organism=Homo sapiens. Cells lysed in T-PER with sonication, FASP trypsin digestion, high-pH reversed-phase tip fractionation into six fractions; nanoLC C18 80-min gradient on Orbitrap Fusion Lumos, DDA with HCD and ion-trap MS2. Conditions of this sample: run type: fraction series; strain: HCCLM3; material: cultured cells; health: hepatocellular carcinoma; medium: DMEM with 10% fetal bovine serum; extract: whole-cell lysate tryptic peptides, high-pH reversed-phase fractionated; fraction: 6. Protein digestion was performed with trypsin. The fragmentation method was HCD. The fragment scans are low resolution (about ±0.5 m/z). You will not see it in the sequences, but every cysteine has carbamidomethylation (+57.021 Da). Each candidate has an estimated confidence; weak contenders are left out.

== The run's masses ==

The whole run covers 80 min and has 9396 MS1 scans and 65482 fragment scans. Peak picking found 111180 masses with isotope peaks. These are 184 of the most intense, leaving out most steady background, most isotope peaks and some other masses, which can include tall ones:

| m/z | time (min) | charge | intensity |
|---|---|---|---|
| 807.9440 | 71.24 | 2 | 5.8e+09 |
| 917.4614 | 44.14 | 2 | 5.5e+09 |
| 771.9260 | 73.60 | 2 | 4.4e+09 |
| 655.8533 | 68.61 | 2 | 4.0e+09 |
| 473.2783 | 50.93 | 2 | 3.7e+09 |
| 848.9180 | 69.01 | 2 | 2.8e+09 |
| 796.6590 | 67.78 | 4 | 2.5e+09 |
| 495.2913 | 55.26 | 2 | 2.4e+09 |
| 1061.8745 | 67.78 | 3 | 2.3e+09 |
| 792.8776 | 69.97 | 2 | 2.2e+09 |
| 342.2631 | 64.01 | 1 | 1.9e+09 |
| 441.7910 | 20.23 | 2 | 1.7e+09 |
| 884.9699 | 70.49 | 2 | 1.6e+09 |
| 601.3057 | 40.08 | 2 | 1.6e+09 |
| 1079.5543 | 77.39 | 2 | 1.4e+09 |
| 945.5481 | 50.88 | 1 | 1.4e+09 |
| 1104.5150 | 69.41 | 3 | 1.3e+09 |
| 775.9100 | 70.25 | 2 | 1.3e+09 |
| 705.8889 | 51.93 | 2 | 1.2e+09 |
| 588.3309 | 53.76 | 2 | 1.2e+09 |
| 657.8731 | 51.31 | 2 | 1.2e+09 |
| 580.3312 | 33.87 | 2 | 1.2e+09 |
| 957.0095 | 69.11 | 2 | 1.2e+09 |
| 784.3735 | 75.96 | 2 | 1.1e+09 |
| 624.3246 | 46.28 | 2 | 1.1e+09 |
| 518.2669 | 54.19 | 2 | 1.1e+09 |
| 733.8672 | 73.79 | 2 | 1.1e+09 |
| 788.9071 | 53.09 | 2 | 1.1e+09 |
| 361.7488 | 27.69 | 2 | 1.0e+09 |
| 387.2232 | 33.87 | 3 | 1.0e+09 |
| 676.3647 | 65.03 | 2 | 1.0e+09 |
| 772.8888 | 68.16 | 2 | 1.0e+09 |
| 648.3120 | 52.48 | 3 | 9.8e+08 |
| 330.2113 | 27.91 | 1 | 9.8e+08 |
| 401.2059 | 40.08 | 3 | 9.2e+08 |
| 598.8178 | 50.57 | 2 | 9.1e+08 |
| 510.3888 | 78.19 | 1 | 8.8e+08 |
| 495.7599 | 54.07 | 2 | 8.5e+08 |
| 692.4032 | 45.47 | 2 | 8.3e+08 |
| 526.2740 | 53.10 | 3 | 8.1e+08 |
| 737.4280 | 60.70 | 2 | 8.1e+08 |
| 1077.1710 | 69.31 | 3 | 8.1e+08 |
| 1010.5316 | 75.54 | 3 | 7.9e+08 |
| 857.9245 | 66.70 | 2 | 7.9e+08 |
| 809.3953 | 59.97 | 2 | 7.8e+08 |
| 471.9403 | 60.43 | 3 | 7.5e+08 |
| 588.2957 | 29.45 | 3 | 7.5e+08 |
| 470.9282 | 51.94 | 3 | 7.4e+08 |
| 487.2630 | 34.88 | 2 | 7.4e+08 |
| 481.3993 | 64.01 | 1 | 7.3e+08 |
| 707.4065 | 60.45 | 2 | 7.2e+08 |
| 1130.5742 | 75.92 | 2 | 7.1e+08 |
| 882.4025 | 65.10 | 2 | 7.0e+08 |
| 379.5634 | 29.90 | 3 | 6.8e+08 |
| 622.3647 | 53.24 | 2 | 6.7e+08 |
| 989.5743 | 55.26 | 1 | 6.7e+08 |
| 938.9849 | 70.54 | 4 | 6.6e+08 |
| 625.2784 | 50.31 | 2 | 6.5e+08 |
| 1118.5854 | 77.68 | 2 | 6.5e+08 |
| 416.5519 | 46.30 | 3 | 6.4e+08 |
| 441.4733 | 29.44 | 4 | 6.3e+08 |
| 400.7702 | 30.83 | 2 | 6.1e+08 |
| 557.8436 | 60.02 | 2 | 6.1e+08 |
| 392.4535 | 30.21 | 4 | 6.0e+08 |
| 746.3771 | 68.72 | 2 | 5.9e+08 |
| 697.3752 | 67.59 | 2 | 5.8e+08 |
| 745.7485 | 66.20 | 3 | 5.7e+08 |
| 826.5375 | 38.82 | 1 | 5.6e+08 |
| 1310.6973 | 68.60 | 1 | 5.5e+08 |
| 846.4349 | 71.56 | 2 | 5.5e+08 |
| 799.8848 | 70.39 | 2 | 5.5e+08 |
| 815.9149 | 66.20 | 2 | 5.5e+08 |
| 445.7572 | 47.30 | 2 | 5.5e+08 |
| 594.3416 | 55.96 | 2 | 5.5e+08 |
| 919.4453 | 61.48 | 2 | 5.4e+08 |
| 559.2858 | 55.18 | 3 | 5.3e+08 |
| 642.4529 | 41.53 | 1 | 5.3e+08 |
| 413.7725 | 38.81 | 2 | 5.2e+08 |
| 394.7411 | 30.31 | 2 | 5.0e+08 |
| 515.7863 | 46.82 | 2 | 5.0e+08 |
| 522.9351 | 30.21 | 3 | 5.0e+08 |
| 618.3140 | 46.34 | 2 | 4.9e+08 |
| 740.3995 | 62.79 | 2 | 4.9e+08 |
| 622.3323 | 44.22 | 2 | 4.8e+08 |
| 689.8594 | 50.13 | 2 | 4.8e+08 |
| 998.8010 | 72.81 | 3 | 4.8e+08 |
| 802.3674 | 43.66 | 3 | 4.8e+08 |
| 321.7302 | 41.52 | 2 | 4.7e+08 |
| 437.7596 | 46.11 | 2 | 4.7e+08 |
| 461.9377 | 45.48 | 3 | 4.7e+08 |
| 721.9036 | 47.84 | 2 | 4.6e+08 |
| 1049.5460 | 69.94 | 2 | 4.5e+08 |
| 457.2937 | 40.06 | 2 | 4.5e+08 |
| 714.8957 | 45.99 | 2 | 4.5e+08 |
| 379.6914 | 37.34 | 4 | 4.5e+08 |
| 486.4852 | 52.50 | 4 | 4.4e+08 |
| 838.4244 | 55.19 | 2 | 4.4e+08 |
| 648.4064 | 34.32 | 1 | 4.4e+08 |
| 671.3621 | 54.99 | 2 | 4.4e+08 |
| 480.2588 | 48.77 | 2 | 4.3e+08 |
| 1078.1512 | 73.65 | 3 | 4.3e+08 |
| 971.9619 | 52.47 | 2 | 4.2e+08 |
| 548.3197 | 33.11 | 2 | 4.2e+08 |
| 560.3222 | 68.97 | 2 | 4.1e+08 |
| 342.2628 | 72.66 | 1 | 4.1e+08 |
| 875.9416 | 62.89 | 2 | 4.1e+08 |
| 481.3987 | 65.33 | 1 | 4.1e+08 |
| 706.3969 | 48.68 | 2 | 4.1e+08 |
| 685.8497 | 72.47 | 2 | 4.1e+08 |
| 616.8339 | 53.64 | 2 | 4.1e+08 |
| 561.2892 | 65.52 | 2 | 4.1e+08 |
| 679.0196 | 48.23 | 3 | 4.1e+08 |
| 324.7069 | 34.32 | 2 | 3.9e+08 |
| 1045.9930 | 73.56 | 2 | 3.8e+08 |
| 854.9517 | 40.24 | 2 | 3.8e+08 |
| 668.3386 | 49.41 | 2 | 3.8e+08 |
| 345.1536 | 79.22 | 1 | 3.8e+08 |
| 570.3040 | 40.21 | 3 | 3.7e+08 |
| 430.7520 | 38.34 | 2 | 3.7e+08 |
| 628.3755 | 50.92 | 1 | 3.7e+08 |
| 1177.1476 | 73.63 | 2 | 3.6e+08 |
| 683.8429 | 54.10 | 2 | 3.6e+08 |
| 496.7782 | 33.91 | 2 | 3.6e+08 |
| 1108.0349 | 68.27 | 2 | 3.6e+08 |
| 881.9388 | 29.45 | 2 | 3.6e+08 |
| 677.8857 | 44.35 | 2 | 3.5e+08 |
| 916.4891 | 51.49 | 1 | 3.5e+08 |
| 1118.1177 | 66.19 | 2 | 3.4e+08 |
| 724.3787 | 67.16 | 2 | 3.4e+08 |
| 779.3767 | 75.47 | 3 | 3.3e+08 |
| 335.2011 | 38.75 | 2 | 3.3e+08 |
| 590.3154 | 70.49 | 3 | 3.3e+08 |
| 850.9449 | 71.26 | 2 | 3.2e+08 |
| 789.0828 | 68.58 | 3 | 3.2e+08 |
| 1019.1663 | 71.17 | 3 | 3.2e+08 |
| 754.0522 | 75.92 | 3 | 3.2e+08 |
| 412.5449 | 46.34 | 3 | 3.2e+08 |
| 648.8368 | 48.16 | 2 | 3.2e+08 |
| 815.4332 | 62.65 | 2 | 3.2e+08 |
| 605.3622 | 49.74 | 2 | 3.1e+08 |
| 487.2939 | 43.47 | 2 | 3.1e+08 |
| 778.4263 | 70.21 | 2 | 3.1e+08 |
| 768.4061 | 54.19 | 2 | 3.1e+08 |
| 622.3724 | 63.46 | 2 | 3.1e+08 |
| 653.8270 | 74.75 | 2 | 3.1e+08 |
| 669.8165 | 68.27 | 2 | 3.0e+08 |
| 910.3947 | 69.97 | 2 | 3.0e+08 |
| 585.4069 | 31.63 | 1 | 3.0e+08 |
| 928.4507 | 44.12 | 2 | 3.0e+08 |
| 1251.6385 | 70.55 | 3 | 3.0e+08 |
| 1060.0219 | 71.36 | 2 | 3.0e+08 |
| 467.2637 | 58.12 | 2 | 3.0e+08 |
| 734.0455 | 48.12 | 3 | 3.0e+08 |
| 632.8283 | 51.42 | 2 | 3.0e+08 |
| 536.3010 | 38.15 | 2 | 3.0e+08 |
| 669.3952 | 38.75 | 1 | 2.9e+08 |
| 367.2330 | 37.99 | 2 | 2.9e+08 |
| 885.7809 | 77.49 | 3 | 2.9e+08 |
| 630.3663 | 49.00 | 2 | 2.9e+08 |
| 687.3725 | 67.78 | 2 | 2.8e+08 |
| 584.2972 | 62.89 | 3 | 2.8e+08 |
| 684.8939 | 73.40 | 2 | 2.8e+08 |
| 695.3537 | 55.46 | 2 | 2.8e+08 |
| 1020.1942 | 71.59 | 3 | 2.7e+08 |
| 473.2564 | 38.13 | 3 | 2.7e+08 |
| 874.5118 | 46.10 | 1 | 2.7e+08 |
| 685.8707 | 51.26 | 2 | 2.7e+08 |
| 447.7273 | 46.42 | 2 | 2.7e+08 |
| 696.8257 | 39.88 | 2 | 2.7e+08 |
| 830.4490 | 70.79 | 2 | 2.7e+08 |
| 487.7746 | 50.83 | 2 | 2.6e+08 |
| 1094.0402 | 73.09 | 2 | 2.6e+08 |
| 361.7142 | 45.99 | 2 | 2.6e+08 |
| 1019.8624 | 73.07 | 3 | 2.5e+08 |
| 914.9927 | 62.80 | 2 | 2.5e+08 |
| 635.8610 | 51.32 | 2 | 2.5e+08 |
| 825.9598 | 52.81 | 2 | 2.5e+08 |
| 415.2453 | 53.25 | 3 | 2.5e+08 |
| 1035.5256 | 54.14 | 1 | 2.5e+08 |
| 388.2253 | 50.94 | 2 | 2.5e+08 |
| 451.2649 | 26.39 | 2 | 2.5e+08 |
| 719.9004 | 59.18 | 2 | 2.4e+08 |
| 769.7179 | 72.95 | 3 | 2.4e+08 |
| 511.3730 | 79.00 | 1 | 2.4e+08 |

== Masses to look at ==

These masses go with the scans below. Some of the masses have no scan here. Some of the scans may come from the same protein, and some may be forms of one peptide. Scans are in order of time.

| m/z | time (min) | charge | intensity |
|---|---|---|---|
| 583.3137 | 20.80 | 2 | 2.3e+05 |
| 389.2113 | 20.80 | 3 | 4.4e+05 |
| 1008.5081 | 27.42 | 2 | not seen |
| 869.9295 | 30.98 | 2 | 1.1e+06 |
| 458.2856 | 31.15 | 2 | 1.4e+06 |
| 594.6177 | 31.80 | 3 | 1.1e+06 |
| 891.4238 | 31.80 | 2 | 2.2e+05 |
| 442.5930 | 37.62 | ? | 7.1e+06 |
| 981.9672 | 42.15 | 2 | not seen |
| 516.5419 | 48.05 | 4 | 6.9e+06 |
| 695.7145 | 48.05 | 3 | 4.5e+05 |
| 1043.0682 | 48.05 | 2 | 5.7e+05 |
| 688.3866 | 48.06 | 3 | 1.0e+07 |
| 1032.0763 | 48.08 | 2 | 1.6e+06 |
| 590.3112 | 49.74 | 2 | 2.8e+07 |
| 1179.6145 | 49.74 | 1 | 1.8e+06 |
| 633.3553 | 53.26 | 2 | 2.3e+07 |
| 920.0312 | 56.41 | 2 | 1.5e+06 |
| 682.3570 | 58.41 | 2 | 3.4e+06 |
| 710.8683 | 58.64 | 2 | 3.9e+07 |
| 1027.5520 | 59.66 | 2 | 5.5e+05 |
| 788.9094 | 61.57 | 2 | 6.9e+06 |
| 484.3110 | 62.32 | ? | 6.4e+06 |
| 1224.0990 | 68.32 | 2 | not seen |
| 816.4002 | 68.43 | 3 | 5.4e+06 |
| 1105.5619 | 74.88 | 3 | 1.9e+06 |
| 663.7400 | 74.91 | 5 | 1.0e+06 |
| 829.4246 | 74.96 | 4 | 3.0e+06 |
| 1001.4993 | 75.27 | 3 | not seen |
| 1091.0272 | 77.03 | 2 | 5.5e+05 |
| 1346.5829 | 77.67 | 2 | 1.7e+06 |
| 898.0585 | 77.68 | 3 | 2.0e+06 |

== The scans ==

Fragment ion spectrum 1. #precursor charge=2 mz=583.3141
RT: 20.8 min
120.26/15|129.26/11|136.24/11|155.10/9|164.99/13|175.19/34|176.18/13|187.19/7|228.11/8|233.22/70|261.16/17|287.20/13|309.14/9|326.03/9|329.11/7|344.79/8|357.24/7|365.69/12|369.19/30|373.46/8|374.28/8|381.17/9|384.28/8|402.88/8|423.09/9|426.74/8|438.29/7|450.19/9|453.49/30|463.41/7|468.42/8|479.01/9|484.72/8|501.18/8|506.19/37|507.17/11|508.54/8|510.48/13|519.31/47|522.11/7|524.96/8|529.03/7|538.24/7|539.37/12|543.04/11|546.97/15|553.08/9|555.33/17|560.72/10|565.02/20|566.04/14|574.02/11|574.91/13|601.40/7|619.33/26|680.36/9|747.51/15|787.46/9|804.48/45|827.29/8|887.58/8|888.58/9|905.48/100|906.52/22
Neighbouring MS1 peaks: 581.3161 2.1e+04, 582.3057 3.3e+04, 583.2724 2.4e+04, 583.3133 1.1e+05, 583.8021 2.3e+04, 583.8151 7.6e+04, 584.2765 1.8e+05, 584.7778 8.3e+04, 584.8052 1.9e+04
Best candidate: FLTGQLHGHR
Match probability: 99%
Fragment ions:
175.19  y1
233.22  a2
261.16  b2
369.19  y3
374.28  y6++
402.88  y7++
453.49  y8++
506.19  y4
507.17  y4 M+1
601.40  y5-H2O
619.33  y5
747.51  y6
787.46  y7-NH3
804.48  y7
887.58  y8-H2O
905.48  y8
906.52  y8 M+1

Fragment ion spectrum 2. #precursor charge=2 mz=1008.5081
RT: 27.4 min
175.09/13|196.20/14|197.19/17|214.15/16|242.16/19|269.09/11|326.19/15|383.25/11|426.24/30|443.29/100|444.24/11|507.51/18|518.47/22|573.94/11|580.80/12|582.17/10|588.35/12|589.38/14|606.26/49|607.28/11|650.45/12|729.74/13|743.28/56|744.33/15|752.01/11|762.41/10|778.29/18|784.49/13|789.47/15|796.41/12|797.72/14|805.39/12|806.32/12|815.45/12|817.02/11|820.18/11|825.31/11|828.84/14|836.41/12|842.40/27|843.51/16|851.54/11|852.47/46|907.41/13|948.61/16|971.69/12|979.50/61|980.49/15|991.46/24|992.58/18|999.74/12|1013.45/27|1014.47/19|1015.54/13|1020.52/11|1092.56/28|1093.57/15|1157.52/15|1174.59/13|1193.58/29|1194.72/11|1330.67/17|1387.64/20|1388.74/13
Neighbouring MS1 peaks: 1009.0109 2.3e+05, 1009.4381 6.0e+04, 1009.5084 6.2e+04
Best candidate: QLTANTGHTIHVHYPGNR
Match probability: 99%
Fragment ions:
175.09  y1
214.15  a2
242.16  b2
326.19  b3-NH3
426.24  y4-NH3
443.29  y4
444.24  y4 M+1
606.26  y5
607.28  y5 M+1
743.28  y6
744.33  y6 M+1
805.39  b8-H2O
842.40  y7
843.51  y7 M+1
907.41  b9-NH3
979.50  y8
980.49  y8 M+1
999.74  precursor-H2O++
1020.52  b10-NH3
1092.56  y9
1093.57  y9 M+1
1157.52  b11-NH3
1174.59  b11
1193.58  y10
1194.72  y10 M+1
1330.67  y11
1387.64  y12
1388.74  y12 M+1

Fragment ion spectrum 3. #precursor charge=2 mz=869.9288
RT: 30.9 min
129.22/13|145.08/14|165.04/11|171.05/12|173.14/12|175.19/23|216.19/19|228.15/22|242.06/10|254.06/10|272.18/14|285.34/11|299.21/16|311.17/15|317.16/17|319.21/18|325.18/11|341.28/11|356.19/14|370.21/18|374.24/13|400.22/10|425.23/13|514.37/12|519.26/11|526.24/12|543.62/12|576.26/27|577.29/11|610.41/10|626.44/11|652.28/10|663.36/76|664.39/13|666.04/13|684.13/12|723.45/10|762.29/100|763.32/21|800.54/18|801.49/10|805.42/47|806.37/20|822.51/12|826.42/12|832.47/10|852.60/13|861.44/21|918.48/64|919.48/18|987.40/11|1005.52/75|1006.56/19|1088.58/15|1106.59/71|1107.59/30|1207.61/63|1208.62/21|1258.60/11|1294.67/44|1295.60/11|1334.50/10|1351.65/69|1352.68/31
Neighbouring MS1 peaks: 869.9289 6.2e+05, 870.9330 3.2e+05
Best candidate: ATSGAGSTTSGVVSGSLGSR
Match probability: 99%
Fragment ions:
145.08  a2
173.14  b2
175.19  y1
242.06  b3-H2O
299.21  b4-H2O
317.16  b4
319.21  y3
370.21  b5-H2O
519.26  y5
576.26  y6
577.29  y6 M+1
663.36  y7
664.39  y7 M+1
762.29  y8
763.32  y8 M+1
861.44  y9
918.48  y10
919.48  y10 M+1
1005.52  y11
1006.56  y11 M+1
1088.58  y12-H2O
1106.59  y12
1107.59  y12 M+1
1207.61  y13
1208.62  y13 M+1
1294.67  y14
1295.60  y14 M+1
1351.65  y15
1352.68  y15 M+1

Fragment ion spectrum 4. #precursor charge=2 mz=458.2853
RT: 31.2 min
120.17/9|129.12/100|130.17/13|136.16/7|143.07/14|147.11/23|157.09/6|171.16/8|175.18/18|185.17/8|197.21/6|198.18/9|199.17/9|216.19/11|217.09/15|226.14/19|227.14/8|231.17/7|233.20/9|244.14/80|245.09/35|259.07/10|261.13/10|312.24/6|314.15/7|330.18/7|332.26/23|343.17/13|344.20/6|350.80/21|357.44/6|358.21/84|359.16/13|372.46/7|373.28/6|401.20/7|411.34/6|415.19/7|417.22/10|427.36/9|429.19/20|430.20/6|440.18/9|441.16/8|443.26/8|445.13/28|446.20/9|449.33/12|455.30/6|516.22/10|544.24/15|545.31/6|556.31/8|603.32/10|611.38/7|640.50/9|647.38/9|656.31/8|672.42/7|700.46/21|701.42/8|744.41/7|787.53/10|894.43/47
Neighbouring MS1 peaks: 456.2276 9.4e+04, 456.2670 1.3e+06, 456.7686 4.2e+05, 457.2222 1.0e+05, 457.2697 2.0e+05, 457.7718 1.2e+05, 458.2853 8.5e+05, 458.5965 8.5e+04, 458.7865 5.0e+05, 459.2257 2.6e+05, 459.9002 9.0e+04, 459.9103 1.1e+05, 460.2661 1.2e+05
Best candidate: KSPFLVPK
Match probability: 99%
Fragment ions:
120.17  imm(F)
129.12  y1-H2O
147.11  y1
198.18  b2-H2O
216.19  b2
226.14  y2-H2O
244.14  y2
343.17  y3
350.80  y6++
443.26  b4-NH3
449.33  precursor-H2O++
556.31  b5-NH3
603.32  y5
672.42  b6
700.46  y6
701.42  y6 M+1
787.53  y7

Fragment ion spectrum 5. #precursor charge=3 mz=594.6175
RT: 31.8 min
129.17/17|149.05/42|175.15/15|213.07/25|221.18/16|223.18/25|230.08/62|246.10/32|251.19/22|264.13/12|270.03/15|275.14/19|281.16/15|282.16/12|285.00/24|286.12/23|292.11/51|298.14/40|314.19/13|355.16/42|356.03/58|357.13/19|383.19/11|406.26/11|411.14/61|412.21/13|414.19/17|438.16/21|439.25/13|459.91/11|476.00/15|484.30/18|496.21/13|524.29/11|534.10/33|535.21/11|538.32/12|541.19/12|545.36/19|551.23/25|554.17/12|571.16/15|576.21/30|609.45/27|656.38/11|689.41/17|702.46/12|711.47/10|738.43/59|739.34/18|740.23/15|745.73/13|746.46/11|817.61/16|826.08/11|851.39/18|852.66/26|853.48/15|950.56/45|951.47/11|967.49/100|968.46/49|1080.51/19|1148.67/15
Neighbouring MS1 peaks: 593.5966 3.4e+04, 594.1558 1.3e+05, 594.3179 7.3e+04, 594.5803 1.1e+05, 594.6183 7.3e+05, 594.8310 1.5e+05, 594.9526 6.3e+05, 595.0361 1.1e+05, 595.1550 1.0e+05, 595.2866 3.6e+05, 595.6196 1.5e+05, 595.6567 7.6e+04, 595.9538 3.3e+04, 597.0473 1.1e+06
Best candidate: MCICHLPCRPVKPN
Match probability: 99%
Fragment ions:
213.07  y2-NH3
230.08  y2
264.13  a2
292.11  b2
356.03  y6++
484.30  y8++
541.19  y9++
554.17  y5
609.45  y10++
689.41  y11++
745.73  y12++
826.08  y13++
967.49  y8
968.46  y8 M+1
1080.51  y9

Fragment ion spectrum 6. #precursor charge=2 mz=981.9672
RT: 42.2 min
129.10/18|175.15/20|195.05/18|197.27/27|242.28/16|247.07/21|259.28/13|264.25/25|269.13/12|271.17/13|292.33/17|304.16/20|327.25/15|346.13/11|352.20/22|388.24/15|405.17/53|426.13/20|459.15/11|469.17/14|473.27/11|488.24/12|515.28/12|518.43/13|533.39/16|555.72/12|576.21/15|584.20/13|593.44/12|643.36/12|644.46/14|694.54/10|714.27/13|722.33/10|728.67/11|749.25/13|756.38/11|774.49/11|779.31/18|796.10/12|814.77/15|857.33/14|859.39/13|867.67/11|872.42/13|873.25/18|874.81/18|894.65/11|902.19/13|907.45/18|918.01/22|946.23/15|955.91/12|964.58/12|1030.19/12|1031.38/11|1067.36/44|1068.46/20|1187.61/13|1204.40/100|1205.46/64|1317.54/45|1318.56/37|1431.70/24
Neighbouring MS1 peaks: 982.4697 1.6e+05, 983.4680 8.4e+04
Best candidate: KIQYLIHCQWCEER
Match probability: 99%
Fragment ions:
175.15  y1
242.28  b2
304.16  y2
352.20  b3-H2O
515.28  b4-H2O
533.39  b4
576.21  y4-NH3
779.31  y5
907.45  y6
918.01  y13++
1067.36  y7
1068.46  y7 M+1
1204.40  y8
1205.46  y8 M+1
1317.54  y9
1318.56  y9 M+1

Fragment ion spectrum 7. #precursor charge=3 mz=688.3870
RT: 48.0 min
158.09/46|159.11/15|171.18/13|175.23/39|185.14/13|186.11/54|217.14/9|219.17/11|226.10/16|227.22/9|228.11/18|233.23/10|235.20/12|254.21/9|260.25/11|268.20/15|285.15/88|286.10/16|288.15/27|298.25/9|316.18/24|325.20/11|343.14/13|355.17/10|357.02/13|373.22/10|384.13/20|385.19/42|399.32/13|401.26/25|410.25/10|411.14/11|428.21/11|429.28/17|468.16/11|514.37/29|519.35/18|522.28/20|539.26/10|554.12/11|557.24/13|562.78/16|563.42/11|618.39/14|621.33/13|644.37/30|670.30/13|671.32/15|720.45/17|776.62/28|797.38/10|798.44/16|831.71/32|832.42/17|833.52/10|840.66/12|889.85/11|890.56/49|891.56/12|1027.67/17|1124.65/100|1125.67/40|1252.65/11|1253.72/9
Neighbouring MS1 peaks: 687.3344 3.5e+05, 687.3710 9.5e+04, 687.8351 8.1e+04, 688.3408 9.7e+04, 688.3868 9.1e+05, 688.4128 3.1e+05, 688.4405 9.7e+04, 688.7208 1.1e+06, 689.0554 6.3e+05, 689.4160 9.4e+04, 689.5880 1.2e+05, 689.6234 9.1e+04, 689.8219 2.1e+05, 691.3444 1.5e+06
Best candidate: NAVVQGLEQPHGLVVHPLR
Match probability: 99%
Fragment ions:
158.09  a2
175.23  y1
186.11  b2
285.15  b3
288.15  y2
384.13  b4
385.19  y3
514.37  y9++
522.28  y4
562.78  y10++
621.33  y5
720.45  y6
776.62  y14++
833.52  y7
840.66  y15++
890.56  y8
891.56  y8 M+1
1027.67  y9
1124.65  y10
1125.67  y10 M+1
1252.65  y11
1253.72  y11 M+1

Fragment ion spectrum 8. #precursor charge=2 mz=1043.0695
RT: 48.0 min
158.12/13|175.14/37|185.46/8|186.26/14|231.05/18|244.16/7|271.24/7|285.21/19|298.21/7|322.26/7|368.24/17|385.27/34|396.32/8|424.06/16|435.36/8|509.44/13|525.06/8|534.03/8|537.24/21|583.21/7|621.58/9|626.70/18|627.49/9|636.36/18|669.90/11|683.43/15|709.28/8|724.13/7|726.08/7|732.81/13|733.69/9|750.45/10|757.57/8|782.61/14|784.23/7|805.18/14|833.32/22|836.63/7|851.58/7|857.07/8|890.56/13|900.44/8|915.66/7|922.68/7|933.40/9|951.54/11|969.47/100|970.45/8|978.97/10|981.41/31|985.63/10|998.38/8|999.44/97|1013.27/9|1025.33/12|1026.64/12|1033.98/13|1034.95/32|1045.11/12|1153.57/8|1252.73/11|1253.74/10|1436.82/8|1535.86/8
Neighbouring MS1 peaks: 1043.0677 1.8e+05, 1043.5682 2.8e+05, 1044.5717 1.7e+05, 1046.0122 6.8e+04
Against scan 7, this peptide measures about 21.99 Da heavier. Shared peaks include that scan's b2, b3, y1, y3, y5, y8 and y11. Shifted by that mass, divided by the ion's charge: scan 7's y15++ to 851.58.
Best candidate: NAVVQGLEQPHGLVVHPLR plus a sodium ion in place of a proton (+21.982 Da), site not determined
Match probability: 90%
Fragment ions:
158.12  a2 or y1-NH3
175.14  y1
186.26  b2
271.24  y2-NH3
285.21  b3
368.24  y3-NH3
385.27  y3
621.58  y5
683.43  b13++
782.61  b15++
833.32  b8
851.58  y15++
890.56  y8
1033.98  precursor-H2O++
1034.95  precursor-NH3++
1252.73  y11
1253.74  y11 M+1
1436.82  a14
1535.86  a15

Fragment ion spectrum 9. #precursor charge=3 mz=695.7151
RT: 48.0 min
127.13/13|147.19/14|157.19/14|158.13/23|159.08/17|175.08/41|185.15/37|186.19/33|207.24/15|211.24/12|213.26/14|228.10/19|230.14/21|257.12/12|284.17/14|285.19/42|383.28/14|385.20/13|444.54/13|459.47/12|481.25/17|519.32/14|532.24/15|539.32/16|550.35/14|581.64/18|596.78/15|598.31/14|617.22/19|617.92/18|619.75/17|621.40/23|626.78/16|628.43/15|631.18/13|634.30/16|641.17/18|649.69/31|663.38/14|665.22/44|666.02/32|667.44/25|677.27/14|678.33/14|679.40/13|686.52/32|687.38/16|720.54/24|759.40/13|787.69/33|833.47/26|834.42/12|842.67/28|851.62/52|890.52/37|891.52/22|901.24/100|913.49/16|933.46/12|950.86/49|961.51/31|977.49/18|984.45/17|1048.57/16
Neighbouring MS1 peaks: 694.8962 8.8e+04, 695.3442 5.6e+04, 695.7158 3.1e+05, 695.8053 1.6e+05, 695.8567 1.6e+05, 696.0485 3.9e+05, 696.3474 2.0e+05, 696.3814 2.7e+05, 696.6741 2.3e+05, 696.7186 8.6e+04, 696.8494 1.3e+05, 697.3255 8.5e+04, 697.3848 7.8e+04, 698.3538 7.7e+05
Same neutral mass as scan 8, at another charge and at about the same time. The peaks in common include scan 8's b3, y1, y3, y5, y8 and y15++.
Best candidate: NAVVQGLEQPHGLVVHPLR with a sodium ion in place of a proton (+21.982 Da) (unlocalised)
Match probability: 90%
Fragment ions:
157.19  y1-H2O
158.13  a2 or y1-NH3
175.08  y1
285.19  b3
385.20  y3
481.25  b9++
598.31  b11++
621.40  y5
626.78  b12++ or y11++
634.30  y17+++
720.54  y6
759.40  y13++
787.69  y14++
833.47  y7 or b8
851.62  y15++
890.52  y8
891.52  y8 M+1
901.24  y16++
950.86  y17++
961.51  b9

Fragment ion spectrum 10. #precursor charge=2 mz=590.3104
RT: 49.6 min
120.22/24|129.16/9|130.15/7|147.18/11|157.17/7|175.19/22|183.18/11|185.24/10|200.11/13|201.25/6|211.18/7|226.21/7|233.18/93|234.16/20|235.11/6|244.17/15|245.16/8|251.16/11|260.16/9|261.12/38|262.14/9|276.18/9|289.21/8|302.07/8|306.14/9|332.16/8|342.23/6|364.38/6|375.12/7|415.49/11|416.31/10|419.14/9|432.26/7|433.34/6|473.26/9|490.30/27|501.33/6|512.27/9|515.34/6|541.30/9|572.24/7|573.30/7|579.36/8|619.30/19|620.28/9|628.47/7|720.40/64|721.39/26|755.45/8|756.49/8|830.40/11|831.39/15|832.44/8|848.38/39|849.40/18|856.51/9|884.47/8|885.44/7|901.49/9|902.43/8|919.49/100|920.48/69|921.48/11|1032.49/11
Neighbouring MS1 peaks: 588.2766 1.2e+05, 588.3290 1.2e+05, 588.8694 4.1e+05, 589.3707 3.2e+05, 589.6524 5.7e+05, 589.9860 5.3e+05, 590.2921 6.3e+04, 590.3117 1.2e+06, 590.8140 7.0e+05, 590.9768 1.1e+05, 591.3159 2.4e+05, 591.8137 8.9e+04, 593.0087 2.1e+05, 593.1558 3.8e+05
Best candidate: VCDLIM[+15.9949]TAIK
Match probability: 90%
Fragment ions:
129.16  y1-H2O
147.18  y1
260.16  b2 or y2
375.12  b3
432.26  y4
573.30  a5
579.36  y5
831.39  b7-H2O
832.44  b7-H2O M+1

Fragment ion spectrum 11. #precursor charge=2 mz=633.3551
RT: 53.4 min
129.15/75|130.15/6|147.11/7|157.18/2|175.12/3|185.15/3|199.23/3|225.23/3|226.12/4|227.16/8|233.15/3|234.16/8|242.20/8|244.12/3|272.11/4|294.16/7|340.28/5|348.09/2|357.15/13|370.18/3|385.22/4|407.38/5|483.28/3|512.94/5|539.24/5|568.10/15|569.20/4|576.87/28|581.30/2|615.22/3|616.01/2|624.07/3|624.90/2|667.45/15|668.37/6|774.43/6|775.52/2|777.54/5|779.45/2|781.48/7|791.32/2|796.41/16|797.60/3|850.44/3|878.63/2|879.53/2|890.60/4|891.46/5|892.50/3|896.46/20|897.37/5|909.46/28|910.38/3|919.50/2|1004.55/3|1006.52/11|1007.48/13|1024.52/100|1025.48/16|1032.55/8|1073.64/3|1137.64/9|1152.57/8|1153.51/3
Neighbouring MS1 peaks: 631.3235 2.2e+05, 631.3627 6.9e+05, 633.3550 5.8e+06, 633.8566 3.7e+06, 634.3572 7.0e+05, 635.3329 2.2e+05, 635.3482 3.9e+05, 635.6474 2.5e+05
Best candidate: no confident match

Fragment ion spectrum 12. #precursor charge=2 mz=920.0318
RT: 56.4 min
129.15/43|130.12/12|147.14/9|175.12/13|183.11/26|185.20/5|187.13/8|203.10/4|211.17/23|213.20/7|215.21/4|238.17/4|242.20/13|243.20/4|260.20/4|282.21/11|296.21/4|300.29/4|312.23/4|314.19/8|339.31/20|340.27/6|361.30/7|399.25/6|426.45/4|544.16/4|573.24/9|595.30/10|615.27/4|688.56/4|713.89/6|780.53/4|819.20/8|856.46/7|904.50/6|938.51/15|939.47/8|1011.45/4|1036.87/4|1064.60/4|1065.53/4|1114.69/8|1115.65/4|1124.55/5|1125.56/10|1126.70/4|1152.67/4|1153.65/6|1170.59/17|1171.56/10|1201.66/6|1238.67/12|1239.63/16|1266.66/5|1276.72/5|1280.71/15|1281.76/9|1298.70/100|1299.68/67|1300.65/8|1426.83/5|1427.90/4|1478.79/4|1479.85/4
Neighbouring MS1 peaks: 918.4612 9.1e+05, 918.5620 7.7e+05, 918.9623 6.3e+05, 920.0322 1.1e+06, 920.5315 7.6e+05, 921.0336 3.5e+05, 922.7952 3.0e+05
Best candidate: none found

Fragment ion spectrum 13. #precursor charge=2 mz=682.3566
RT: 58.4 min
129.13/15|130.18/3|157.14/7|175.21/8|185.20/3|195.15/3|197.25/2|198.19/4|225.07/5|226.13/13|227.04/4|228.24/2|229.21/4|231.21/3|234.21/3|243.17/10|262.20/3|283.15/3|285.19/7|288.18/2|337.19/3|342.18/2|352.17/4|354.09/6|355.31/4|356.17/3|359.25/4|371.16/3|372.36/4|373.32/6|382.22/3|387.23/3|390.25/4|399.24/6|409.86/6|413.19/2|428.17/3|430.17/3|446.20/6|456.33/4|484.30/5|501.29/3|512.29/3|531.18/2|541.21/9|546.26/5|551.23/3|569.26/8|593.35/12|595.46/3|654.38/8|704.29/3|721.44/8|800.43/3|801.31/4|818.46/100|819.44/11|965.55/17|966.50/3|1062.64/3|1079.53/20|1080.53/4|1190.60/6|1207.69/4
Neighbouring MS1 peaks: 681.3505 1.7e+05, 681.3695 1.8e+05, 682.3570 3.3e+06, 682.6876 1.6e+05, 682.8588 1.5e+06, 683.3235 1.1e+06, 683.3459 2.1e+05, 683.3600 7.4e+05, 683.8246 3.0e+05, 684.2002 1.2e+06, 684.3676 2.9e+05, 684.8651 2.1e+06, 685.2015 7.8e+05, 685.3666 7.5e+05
Best candidate: GVQNFPQFSALR
Match probability: 99%
Fragment ions:
129.13  a2
175.21  y1
285.19  b3
288.18  y2
342.18  y3-NH3
359.25  y3
371.16  a4
382.22  b4-NH3
399.24  b4
409.86  y7++
446.20  y4
546.26  b5
593.35  y5
721.44  y6
800.43  y7-H2O
818.46  y7
819.44  y7 M+1
965.55  y8
966.50  y8 M+1
1062.64  y9-NH3
1079.53  y9
1080.53  y9 M+1
1190.60  y10-NH3
1207.69  y10

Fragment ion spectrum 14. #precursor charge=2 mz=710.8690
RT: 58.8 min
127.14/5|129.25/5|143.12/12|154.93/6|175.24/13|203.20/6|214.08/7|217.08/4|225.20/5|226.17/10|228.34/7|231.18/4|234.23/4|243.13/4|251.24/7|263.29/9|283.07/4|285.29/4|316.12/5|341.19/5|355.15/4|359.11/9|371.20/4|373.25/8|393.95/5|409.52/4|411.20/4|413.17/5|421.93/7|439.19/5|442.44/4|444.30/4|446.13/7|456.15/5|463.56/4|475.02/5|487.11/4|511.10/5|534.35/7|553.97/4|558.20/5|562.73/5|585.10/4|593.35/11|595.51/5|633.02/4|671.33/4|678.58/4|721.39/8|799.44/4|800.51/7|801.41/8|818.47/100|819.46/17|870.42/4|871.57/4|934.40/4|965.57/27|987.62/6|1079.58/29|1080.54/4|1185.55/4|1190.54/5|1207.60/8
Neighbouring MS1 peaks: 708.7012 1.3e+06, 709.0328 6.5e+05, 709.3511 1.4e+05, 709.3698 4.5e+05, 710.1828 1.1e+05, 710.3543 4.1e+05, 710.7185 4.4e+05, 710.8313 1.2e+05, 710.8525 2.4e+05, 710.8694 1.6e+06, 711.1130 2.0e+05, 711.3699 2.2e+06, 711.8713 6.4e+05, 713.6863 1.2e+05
Against scan 13, the neutral mass is about 57.02 Da heavier. The peaks in common include that scan's y3, y4, y5, y6, y7, y8, y9 and y10. Moved by the same mass: that scan's b4 to 456.15 (b5 here).
Best candidate: GGVQNFPQFSALR
Match probability: 99%
Fragment ions:
175.24  y1
214.08  b3
341.19  y3-H2O
359.11  y3
439.19  b5-NH3
446.13  y4
456.15  b5
593.35  y5
721.39  y6
801.41  y7-NH3
818.47  y7
819.46  y7 M+1
965.57  y8
1079.58  y9
1080.54  y9 M+1
1190.54  y10-NH3
1207.60  y10

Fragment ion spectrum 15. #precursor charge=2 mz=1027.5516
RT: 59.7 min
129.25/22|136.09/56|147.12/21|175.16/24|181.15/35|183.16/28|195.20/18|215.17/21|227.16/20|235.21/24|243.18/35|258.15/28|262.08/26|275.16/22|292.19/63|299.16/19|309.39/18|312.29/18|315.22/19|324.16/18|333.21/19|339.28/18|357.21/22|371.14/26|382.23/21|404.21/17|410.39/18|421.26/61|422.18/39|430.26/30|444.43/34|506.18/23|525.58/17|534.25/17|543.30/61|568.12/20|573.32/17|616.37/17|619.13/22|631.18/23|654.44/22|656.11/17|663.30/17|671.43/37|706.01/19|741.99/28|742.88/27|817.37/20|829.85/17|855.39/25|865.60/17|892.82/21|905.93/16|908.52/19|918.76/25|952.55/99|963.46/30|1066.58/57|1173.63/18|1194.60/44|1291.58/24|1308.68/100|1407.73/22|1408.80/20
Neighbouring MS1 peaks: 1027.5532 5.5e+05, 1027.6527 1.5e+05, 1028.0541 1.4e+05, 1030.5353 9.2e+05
Best candidate: YQELLVNQNPIAQPLASR
Match probability: 99%
Fragment ions:
175.16  y1
262.08  y2
275.16  b2-NH3
292.19  b2
315.22  y3-H2O
333.21  y3
404.21  b3-NH3
421.26  b3
506.18  a4
534.25  b4
543.30  y5
654.44  y6-NH3
671.43  y6
817.37  y15++
855.39  y8
952.55  y9
1066.58  y10
1194.60  y11
1291.58  y12-NH3
1308.68  y12
1407.73  y13
1408.80  y13 M+1

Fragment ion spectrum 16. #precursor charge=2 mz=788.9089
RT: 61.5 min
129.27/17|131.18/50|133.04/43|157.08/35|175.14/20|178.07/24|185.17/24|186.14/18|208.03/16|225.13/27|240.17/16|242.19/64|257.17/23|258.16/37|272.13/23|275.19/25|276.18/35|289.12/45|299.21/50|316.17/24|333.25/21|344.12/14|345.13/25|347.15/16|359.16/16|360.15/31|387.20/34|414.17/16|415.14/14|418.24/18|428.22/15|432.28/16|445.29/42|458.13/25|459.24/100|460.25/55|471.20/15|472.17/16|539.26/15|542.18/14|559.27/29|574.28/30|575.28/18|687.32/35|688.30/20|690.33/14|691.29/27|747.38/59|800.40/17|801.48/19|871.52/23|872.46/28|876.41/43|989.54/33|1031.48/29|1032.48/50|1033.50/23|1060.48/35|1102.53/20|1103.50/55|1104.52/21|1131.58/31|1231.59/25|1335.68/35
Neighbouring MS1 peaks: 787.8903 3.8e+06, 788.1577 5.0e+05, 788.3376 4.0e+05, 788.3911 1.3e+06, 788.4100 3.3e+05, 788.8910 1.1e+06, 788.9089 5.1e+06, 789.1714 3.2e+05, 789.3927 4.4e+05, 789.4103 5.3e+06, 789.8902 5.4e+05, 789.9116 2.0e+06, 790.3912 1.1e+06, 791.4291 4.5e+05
Best candidate: LQGFAALEGMNGIQK
Match probability: 99%
Fragment ions:
225.13  b2-NH3
242.19  b2
257.17  y2-H2O
258.16  y2-NH3
275.19  y2
299.21  b3
418.24  a4
428.22  b4-H2O or y4-NH3
445.29  y4
559.27  y5
690.33  y6
747.38  y7
876.41  y8
989.54  y9
1060.48  y10
1131.58  y11
1335.68  y13

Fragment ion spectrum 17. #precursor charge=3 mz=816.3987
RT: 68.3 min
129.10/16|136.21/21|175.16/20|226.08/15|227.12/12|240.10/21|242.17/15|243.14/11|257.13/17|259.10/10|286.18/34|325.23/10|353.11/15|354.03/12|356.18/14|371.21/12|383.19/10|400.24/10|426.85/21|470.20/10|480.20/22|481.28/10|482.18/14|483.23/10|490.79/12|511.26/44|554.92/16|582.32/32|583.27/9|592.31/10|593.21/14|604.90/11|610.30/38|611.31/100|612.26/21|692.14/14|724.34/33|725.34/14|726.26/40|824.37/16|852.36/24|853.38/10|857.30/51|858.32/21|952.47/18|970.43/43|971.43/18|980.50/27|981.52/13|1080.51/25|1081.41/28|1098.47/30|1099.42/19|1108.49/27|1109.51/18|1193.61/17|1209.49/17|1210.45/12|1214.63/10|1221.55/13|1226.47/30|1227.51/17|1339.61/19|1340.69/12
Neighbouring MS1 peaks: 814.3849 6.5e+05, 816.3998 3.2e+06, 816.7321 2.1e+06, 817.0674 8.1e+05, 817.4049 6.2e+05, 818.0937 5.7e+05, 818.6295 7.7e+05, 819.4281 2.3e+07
Best candidate: REPQVNQQQLQQLMDMGFTR
Match probability: 99%
Fragment ions:
129.10  a1
175.16  y1
259.10  y2-NH3
286.18  b2
383.19  b3
426.85  b7++
480.20  y4
490.79  b8++
511.26  b4
554.92  b9++
582.32  a5
592.31  b5-H2O
593.21  y5-H2O or b5-NH3
604.90  y10-H2O++
610.30  b5
611.31  y5
612.26  y5 M+1
724.34  b6
725.34  b6 M+1
726.26  y6
824.37  a7
852.36  b7
853.38  b7 M+1
857.30  y7
858.32  y7 M+1
952.47  a8 or y8-H2O
970.43  y8
971.43  y8 M+1
980.50  b8
981.52  b8 M+1
1080.51  a9 or y9-H2O
1081.41  y9-NH3 or y18++
1098.47  y9
1099.42  y9 M+1
1108.49  b9
1109.51  b9 M+1
1209.49  y10-NH3
1210.45  y10-NH3 M+1
1221.55  b10
1226.47  y10
1227.51  y10 M+1
1339.61  y11
1340.69  y11 M+1

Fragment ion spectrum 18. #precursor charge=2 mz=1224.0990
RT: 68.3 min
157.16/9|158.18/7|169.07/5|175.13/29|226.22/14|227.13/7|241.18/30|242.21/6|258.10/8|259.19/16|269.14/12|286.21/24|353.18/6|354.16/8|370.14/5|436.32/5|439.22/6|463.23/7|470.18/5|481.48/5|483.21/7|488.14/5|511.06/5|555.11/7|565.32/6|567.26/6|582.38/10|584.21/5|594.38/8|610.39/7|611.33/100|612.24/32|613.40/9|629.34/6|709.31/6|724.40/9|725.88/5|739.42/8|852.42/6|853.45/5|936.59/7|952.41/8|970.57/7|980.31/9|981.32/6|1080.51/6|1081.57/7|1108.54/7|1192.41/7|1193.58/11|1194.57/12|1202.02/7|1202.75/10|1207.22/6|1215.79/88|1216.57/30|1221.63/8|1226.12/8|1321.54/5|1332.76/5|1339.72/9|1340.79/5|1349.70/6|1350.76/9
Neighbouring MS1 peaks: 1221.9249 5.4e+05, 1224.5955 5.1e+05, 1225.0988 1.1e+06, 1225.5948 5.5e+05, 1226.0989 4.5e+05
Same neutral mass as scan 17, at another charge and at about the same time. The peaks in common include that scan's b6, b7, b9, b10, y1, y5, y8 and y11.
Best candidate: REPQVNQQQLQQLMDMGFTR
Match probability: 99%
Fragment ions:
157.16  y1-H2O
175.13  y1
258.10  a2 or y2-H2O
259.19  y2-NH3
269.14  b2-NH3
286.21  b2
463.23  y4-NH3
483.21  a4
582.38  a5
594.38  y5-NH3
610.39  b5
611.33  y5
612.24  y5 M+1
709.31  y6-NH3
724.40  b6
739.42  b12++
852.42  b7
970.57  y8
1108.54  b9
1193.58  a10
1221.63  b10
1332.76  b11-NH3
1339.72  y11
1340.79  y11 M+1
1349.70  b11

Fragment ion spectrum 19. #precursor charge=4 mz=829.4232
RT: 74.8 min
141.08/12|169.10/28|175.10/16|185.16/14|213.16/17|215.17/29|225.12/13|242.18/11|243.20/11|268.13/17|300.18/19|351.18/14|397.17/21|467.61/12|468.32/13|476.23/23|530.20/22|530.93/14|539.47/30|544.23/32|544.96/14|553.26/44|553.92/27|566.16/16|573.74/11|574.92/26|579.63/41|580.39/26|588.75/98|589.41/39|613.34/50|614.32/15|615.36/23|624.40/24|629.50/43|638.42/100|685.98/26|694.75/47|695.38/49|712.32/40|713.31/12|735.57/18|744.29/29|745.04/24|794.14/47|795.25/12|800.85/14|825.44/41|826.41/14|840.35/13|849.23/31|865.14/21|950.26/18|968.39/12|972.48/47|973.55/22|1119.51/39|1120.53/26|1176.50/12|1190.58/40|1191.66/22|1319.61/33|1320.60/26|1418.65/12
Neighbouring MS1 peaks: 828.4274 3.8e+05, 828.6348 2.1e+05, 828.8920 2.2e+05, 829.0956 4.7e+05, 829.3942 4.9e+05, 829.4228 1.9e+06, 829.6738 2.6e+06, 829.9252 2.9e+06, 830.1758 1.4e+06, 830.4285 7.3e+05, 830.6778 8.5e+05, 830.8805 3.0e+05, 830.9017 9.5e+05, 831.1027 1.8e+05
Best candidate: ELEESHDQHAVLVLQPAVEAFFLVHATER
Match probability: 99%
Fragment ions:
175.10  y1
215.17  a2
225.12  b2-H2O
476.23  y4
553.26  b9++
588.75  b10++
613.34  y5
614.32  y5 M+1
638.42  b11++
694.75  b12++
712.32  y6
713.31  y6 M+1
744.29  b13++
794.14  y14++
800.85  b14++
825.44  y7
826.41  y7 M+1
840.35  b7
865.14  b15++
950.26  b8-H2O
968.39  b8
972.48  y8
973.55  y8 M+1
1119.51  y9
1120.53  y9 M+1
1176.50  b10
1190.58  y10
1191.66  y10 M+1
1319.61  y11
1320.60  y11 M+1
1418.65  y12

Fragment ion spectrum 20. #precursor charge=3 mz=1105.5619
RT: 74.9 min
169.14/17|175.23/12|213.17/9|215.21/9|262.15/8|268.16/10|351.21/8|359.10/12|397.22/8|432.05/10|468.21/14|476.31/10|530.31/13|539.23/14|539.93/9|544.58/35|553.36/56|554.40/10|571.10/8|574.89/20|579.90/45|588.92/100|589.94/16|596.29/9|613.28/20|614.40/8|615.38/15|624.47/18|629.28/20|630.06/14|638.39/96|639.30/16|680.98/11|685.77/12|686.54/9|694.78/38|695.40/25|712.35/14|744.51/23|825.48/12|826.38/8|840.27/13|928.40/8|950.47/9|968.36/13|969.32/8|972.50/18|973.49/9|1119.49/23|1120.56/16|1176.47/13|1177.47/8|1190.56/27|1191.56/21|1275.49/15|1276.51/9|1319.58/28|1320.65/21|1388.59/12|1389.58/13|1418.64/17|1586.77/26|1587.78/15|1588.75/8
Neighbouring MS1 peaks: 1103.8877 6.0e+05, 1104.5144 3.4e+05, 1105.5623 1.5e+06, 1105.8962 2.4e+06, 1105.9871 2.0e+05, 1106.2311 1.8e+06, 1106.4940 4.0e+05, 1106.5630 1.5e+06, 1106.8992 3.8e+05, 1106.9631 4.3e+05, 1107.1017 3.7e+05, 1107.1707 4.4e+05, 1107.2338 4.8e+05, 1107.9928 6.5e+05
The same neutral mass as scan 19, in a different charge state and at about the same time. Recurring here: that scan's y5, y6, y7, y8, y9, y10, y11 and y12.
Best candidate: ELEESHDQHAVLVLQPAVEAFFLVHATER
Match probability: 99%
Fragment ions:
476.31  y4
553.36  b9++
579.90  b10-H2O++
588.92  b10++
596.29  y5-NH3 or y10++
613.28  y5
614.40  y5 M+1
638.39  b11++
680.98  y18+++
694.78  b12++
712.35  y6
744.51  b13++
825.48  y7
826.38  y7 M+1
840.27  b7
968.36  b8
969.32  b8 M+1
972.50  y8
973.49  y8 M+1
1119.49  y9
1120.56  y9 M+1
1176.47  b10
1177.47  b10 M+1
1190.56  y10
1191.56  y10 M+1
1275.49  b11
1276.51  b11 M+1
1319.58  y11
1320.65  y11 M+1
1388.59  b12
1418.64  y12
1586.77  y14
1587.78  y14 M+1

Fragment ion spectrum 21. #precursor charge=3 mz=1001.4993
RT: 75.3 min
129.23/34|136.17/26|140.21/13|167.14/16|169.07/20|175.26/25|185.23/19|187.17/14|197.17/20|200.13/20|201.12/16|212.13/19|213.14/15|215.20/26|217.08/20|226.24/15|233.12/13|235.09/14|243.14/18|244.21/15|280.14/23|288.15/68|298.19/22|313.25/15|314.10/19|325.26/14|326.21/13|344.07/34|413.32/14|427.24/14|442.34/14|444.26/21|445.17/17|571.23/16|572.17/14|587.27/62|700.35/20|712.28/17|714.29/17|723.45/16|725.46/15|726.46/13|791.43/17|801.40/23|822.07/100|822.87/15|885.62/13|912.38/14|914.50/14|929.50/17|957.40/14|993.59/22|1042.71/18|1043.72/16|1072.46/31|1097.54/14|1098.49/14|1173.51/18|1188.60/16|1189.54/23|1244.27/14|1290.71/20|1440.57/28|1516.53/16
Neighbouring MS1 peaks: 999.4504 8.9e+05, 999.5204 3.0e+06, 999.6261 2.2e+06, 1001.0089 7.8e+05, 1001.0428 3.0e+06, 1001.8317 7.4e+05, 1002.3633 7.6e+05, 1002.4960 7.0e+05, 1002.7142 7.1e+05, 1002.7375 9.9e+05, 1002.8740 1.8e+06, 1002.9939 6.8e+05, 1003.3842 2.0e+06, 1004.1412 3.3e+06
Best candidate: RELAQNASSDTPMDPVTFIQTLPSDLR
Match probability: 99%
Fragment ions:
200.13  b3++
288.15  y2
587.27  y5
700.35  y6
712.28  b6
801.40  y7
929.50  y8
957.40  b9
1072.46  b10
1173.51  b11
1189.54  y10
1290.71  y11
1516.53  b14

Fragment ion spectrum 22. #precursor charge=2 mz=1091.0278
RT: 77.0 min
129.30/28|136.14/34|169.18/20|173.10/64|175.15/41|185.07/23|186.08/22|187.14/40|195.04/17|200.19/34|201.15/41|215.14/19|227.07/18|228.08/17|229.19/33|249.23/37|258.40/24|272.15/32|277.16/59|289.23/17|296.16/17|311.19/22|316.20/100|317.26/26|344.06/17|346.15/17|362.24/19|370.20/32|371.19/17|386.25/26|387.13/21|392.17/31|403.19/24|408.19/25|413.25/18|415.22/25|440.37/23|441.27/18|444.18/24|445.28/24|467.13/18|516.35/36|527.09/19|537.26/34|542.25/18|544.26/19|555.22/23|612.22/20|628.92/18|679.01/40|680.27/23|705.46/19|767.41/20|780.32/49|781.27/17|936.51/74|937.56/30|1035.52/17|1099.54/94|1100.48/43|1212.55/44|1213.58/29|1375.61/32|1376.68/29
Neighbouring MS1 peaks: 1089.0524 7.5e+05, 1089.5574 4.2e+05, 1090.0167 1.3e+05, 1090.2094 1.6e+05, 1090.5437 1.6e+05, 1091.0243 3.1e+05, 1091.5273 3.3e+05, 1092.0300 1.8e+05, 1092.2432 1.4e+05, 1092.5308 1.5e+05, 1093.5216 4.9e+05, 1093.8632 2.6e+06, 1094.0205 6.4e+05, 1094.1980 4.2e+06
Best candidate: SIDVFEDYIYGVTYINNR
Match probability: 99%
Fragment ions:
136.14  imm(Y)
173.10  a2
175.15  y1
201.15  b2
289.23  y2
316.20  b3
386.25  y3-NH3
403.19  y3
415.22  b4
516.35  y4
544.26  b5-H2O
780.32  y6
781.27  y6 M+1
936.51  y8
937.56  y8 M+1
1099.54  y9
1100.48  y9 M+1
1212.55  y10
1213.58  y10 M+1
1375.61  y11
1376.68  y11 M+1

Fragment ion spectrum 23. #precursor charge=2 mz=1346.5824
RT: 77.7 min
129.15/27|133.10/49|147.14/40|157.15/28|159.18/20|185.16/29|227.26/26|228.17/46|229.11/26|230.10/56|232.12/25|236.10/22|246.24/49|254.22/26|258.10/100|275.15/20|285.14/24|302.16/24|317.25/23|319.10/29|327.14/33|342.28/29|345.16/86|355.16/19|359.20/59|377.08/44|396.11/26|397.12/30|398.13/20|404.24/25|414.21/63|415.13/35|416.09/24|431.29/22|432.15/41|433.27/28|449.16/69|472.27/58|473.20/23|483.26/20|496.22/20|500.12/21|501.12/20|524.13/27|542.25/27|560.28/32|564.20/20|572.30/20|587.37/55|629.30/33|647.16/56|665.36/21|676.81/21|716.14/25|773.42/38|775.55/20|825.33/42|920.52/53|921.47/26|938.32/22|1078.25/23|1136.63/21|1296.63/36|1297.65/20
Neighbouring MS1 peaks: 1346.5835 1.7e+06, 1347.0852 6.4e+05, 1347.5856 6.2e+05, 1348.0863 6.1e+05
Best candidate: ACSPCSSQSSSSGICTDFWDLLVK
Match probability: 99%
Fragment ions:
129.15  y1-H2O
147.14  y1
159.18  imm(W)
228.17  y2-H2O
232.12  b2
246.24  y2
319.10  b3
342.28  y3-NH3
359.20  y3
472.27  y4
473.20  y4 M+1
587.37  y5
773.42  y6
920.52  y7
921.47  y7 M+1
1136.63  y9
1296.63  y10
1297.65  y10 M+1

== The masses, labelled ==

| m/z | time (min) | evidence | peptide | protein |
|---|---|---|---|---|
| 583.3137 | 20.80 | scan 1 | FLTGQLHGHR | ENTPD5 |
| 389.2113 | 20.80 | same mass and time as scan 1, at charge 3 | FLTGQLHGHR | ENTPD5 |
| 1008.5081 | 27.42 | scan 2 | QLTANTGHTIHVHYPGNR | HUWE1 |
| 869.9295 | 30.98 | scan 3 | ATSGAGSTTSGVVSGSLGSR | HUWE1 |
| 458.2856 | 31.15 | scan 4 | KSPFLVPK | ENTPD5 |
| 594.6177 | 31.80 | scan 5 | MCICHLPCRPVKPN | TRMT1L |
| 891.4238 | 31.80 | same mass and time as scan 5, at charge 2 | MCICHLPCRPVKPN | TRMT1L |
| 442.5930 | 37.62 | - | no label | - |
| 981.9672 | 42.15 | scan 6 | KIQYLIHCQWCEER | TRMT1L |
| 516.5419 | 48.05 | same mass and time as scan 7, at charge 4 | NAVVQGLEQPHGLVVHPLR | LRP1 |
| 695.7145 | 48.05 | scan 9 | NAVVQGLEQPHGLVVHPLR and a sodium ion in place of a proton (+21.982 Da), position not fixed by the fragments | LRP1 |
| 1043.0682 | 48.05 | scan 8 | NAVVQGLEQPHGLVVHPLR plus a sodium ion in place of a proton (+21.982 Da), site not determined | LRP1 |
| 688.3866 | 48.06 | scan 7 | NAVVQGLEQPHGLVVHPLR | LRP1 |
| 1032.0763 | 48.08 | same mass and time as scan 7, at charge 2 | NAVVQGLEQPHGLVVHPLR | LRP1 |
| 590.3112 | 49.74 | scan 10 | VCDLIM[+15.9949]TAIK | HUWE1 |
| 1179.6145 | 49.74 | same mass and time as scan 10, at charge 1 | VCDLIM[+15.9949]TAIK | HUWE1 |
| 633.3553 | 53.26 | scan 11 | no label | - |
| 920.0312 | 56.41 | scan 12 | no label | - |
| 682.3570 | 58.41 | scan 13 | GVQNFPQFSALR | HUWE1 |
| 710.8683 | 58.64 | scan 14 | GGVQNFPQFSALR | HUWE1 |
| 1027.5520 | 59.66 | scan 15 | YQELLVNQNPIAQPLASR | NHP2 |
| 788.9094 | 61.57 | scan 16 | LQGFAALEGMNGIQK | HUWE1 |
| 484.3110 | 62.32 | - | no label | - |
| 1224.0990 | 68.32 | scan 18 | REPQVNQQQLQQLMDMGFTR | HUWE1 |
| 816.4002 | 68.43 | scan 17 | REPQVNQQQLQQLMDMGFTR | HUWE1 |
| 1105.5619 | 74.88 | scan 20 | ELEESHDQHAVLVLQPAVEAFFLVHATER | HUWE1 |
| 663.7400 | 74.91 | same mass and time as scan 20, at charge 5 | ELEESHDQHAVLVLQPAVEAFFLVHATER | HUWE1 |
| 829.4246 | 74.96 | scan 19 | ELEESHDQHAVLVLQPAVEAFFLVHATER | HUWE1 |
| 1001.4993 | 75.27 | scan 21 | RELAQNASSDTPMDPVTFIQTLPSDLR | HUWE1 |
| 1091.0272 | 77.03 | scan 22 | SIDVFEDYIYGVTYINNR | LRP1 |
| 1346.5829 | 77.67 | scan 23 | ACSPCSSQSSSSGICTDFWDLLVK | HUWE1 |
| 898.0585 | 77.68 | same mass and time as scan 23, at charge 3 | ACSPCSSQSSSSGICTDFWDLLVK | HUWE1 |

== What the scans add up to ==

- Scans 1 and 4: 2 peptides of Nucleoside diphosphate phosphatase ENTPD5 (ENTPD5, O75356). These scans cover residues 154-161 and 182-191 of its 428 residues.
- Scans 2, 3, 10, 13, 14, 16, 17, 18, 19, 20, 21 and 23: 10 peptides of E3 ubiquitin-protein ligase HUWE1 (HUWE1, Q7Z6Z7). These scans cover residues 1228-1240, 1313-1332, 1461-1470, 1846-1865, 2552-2569, 3044-3070, 3371-3394, 3866-3894 and 4308-4322 of its 4374 residues.
- Scans 5 and 6: 2 peptides of tRNA (guanine(27)-N(2))-dimethyltransferase (TRMT1L, Q7Z2T5). These scans cover residues 157-170 and 481-494 of its 733 residues.
- Scans 7, 8, 9 and 22: 2 peptides of Prolow-density lipoprotein receptor-related protein 1 (LRP1, Q07954). These scans cover residues 1695-1713 and 4094-4111 of its 4544 residues.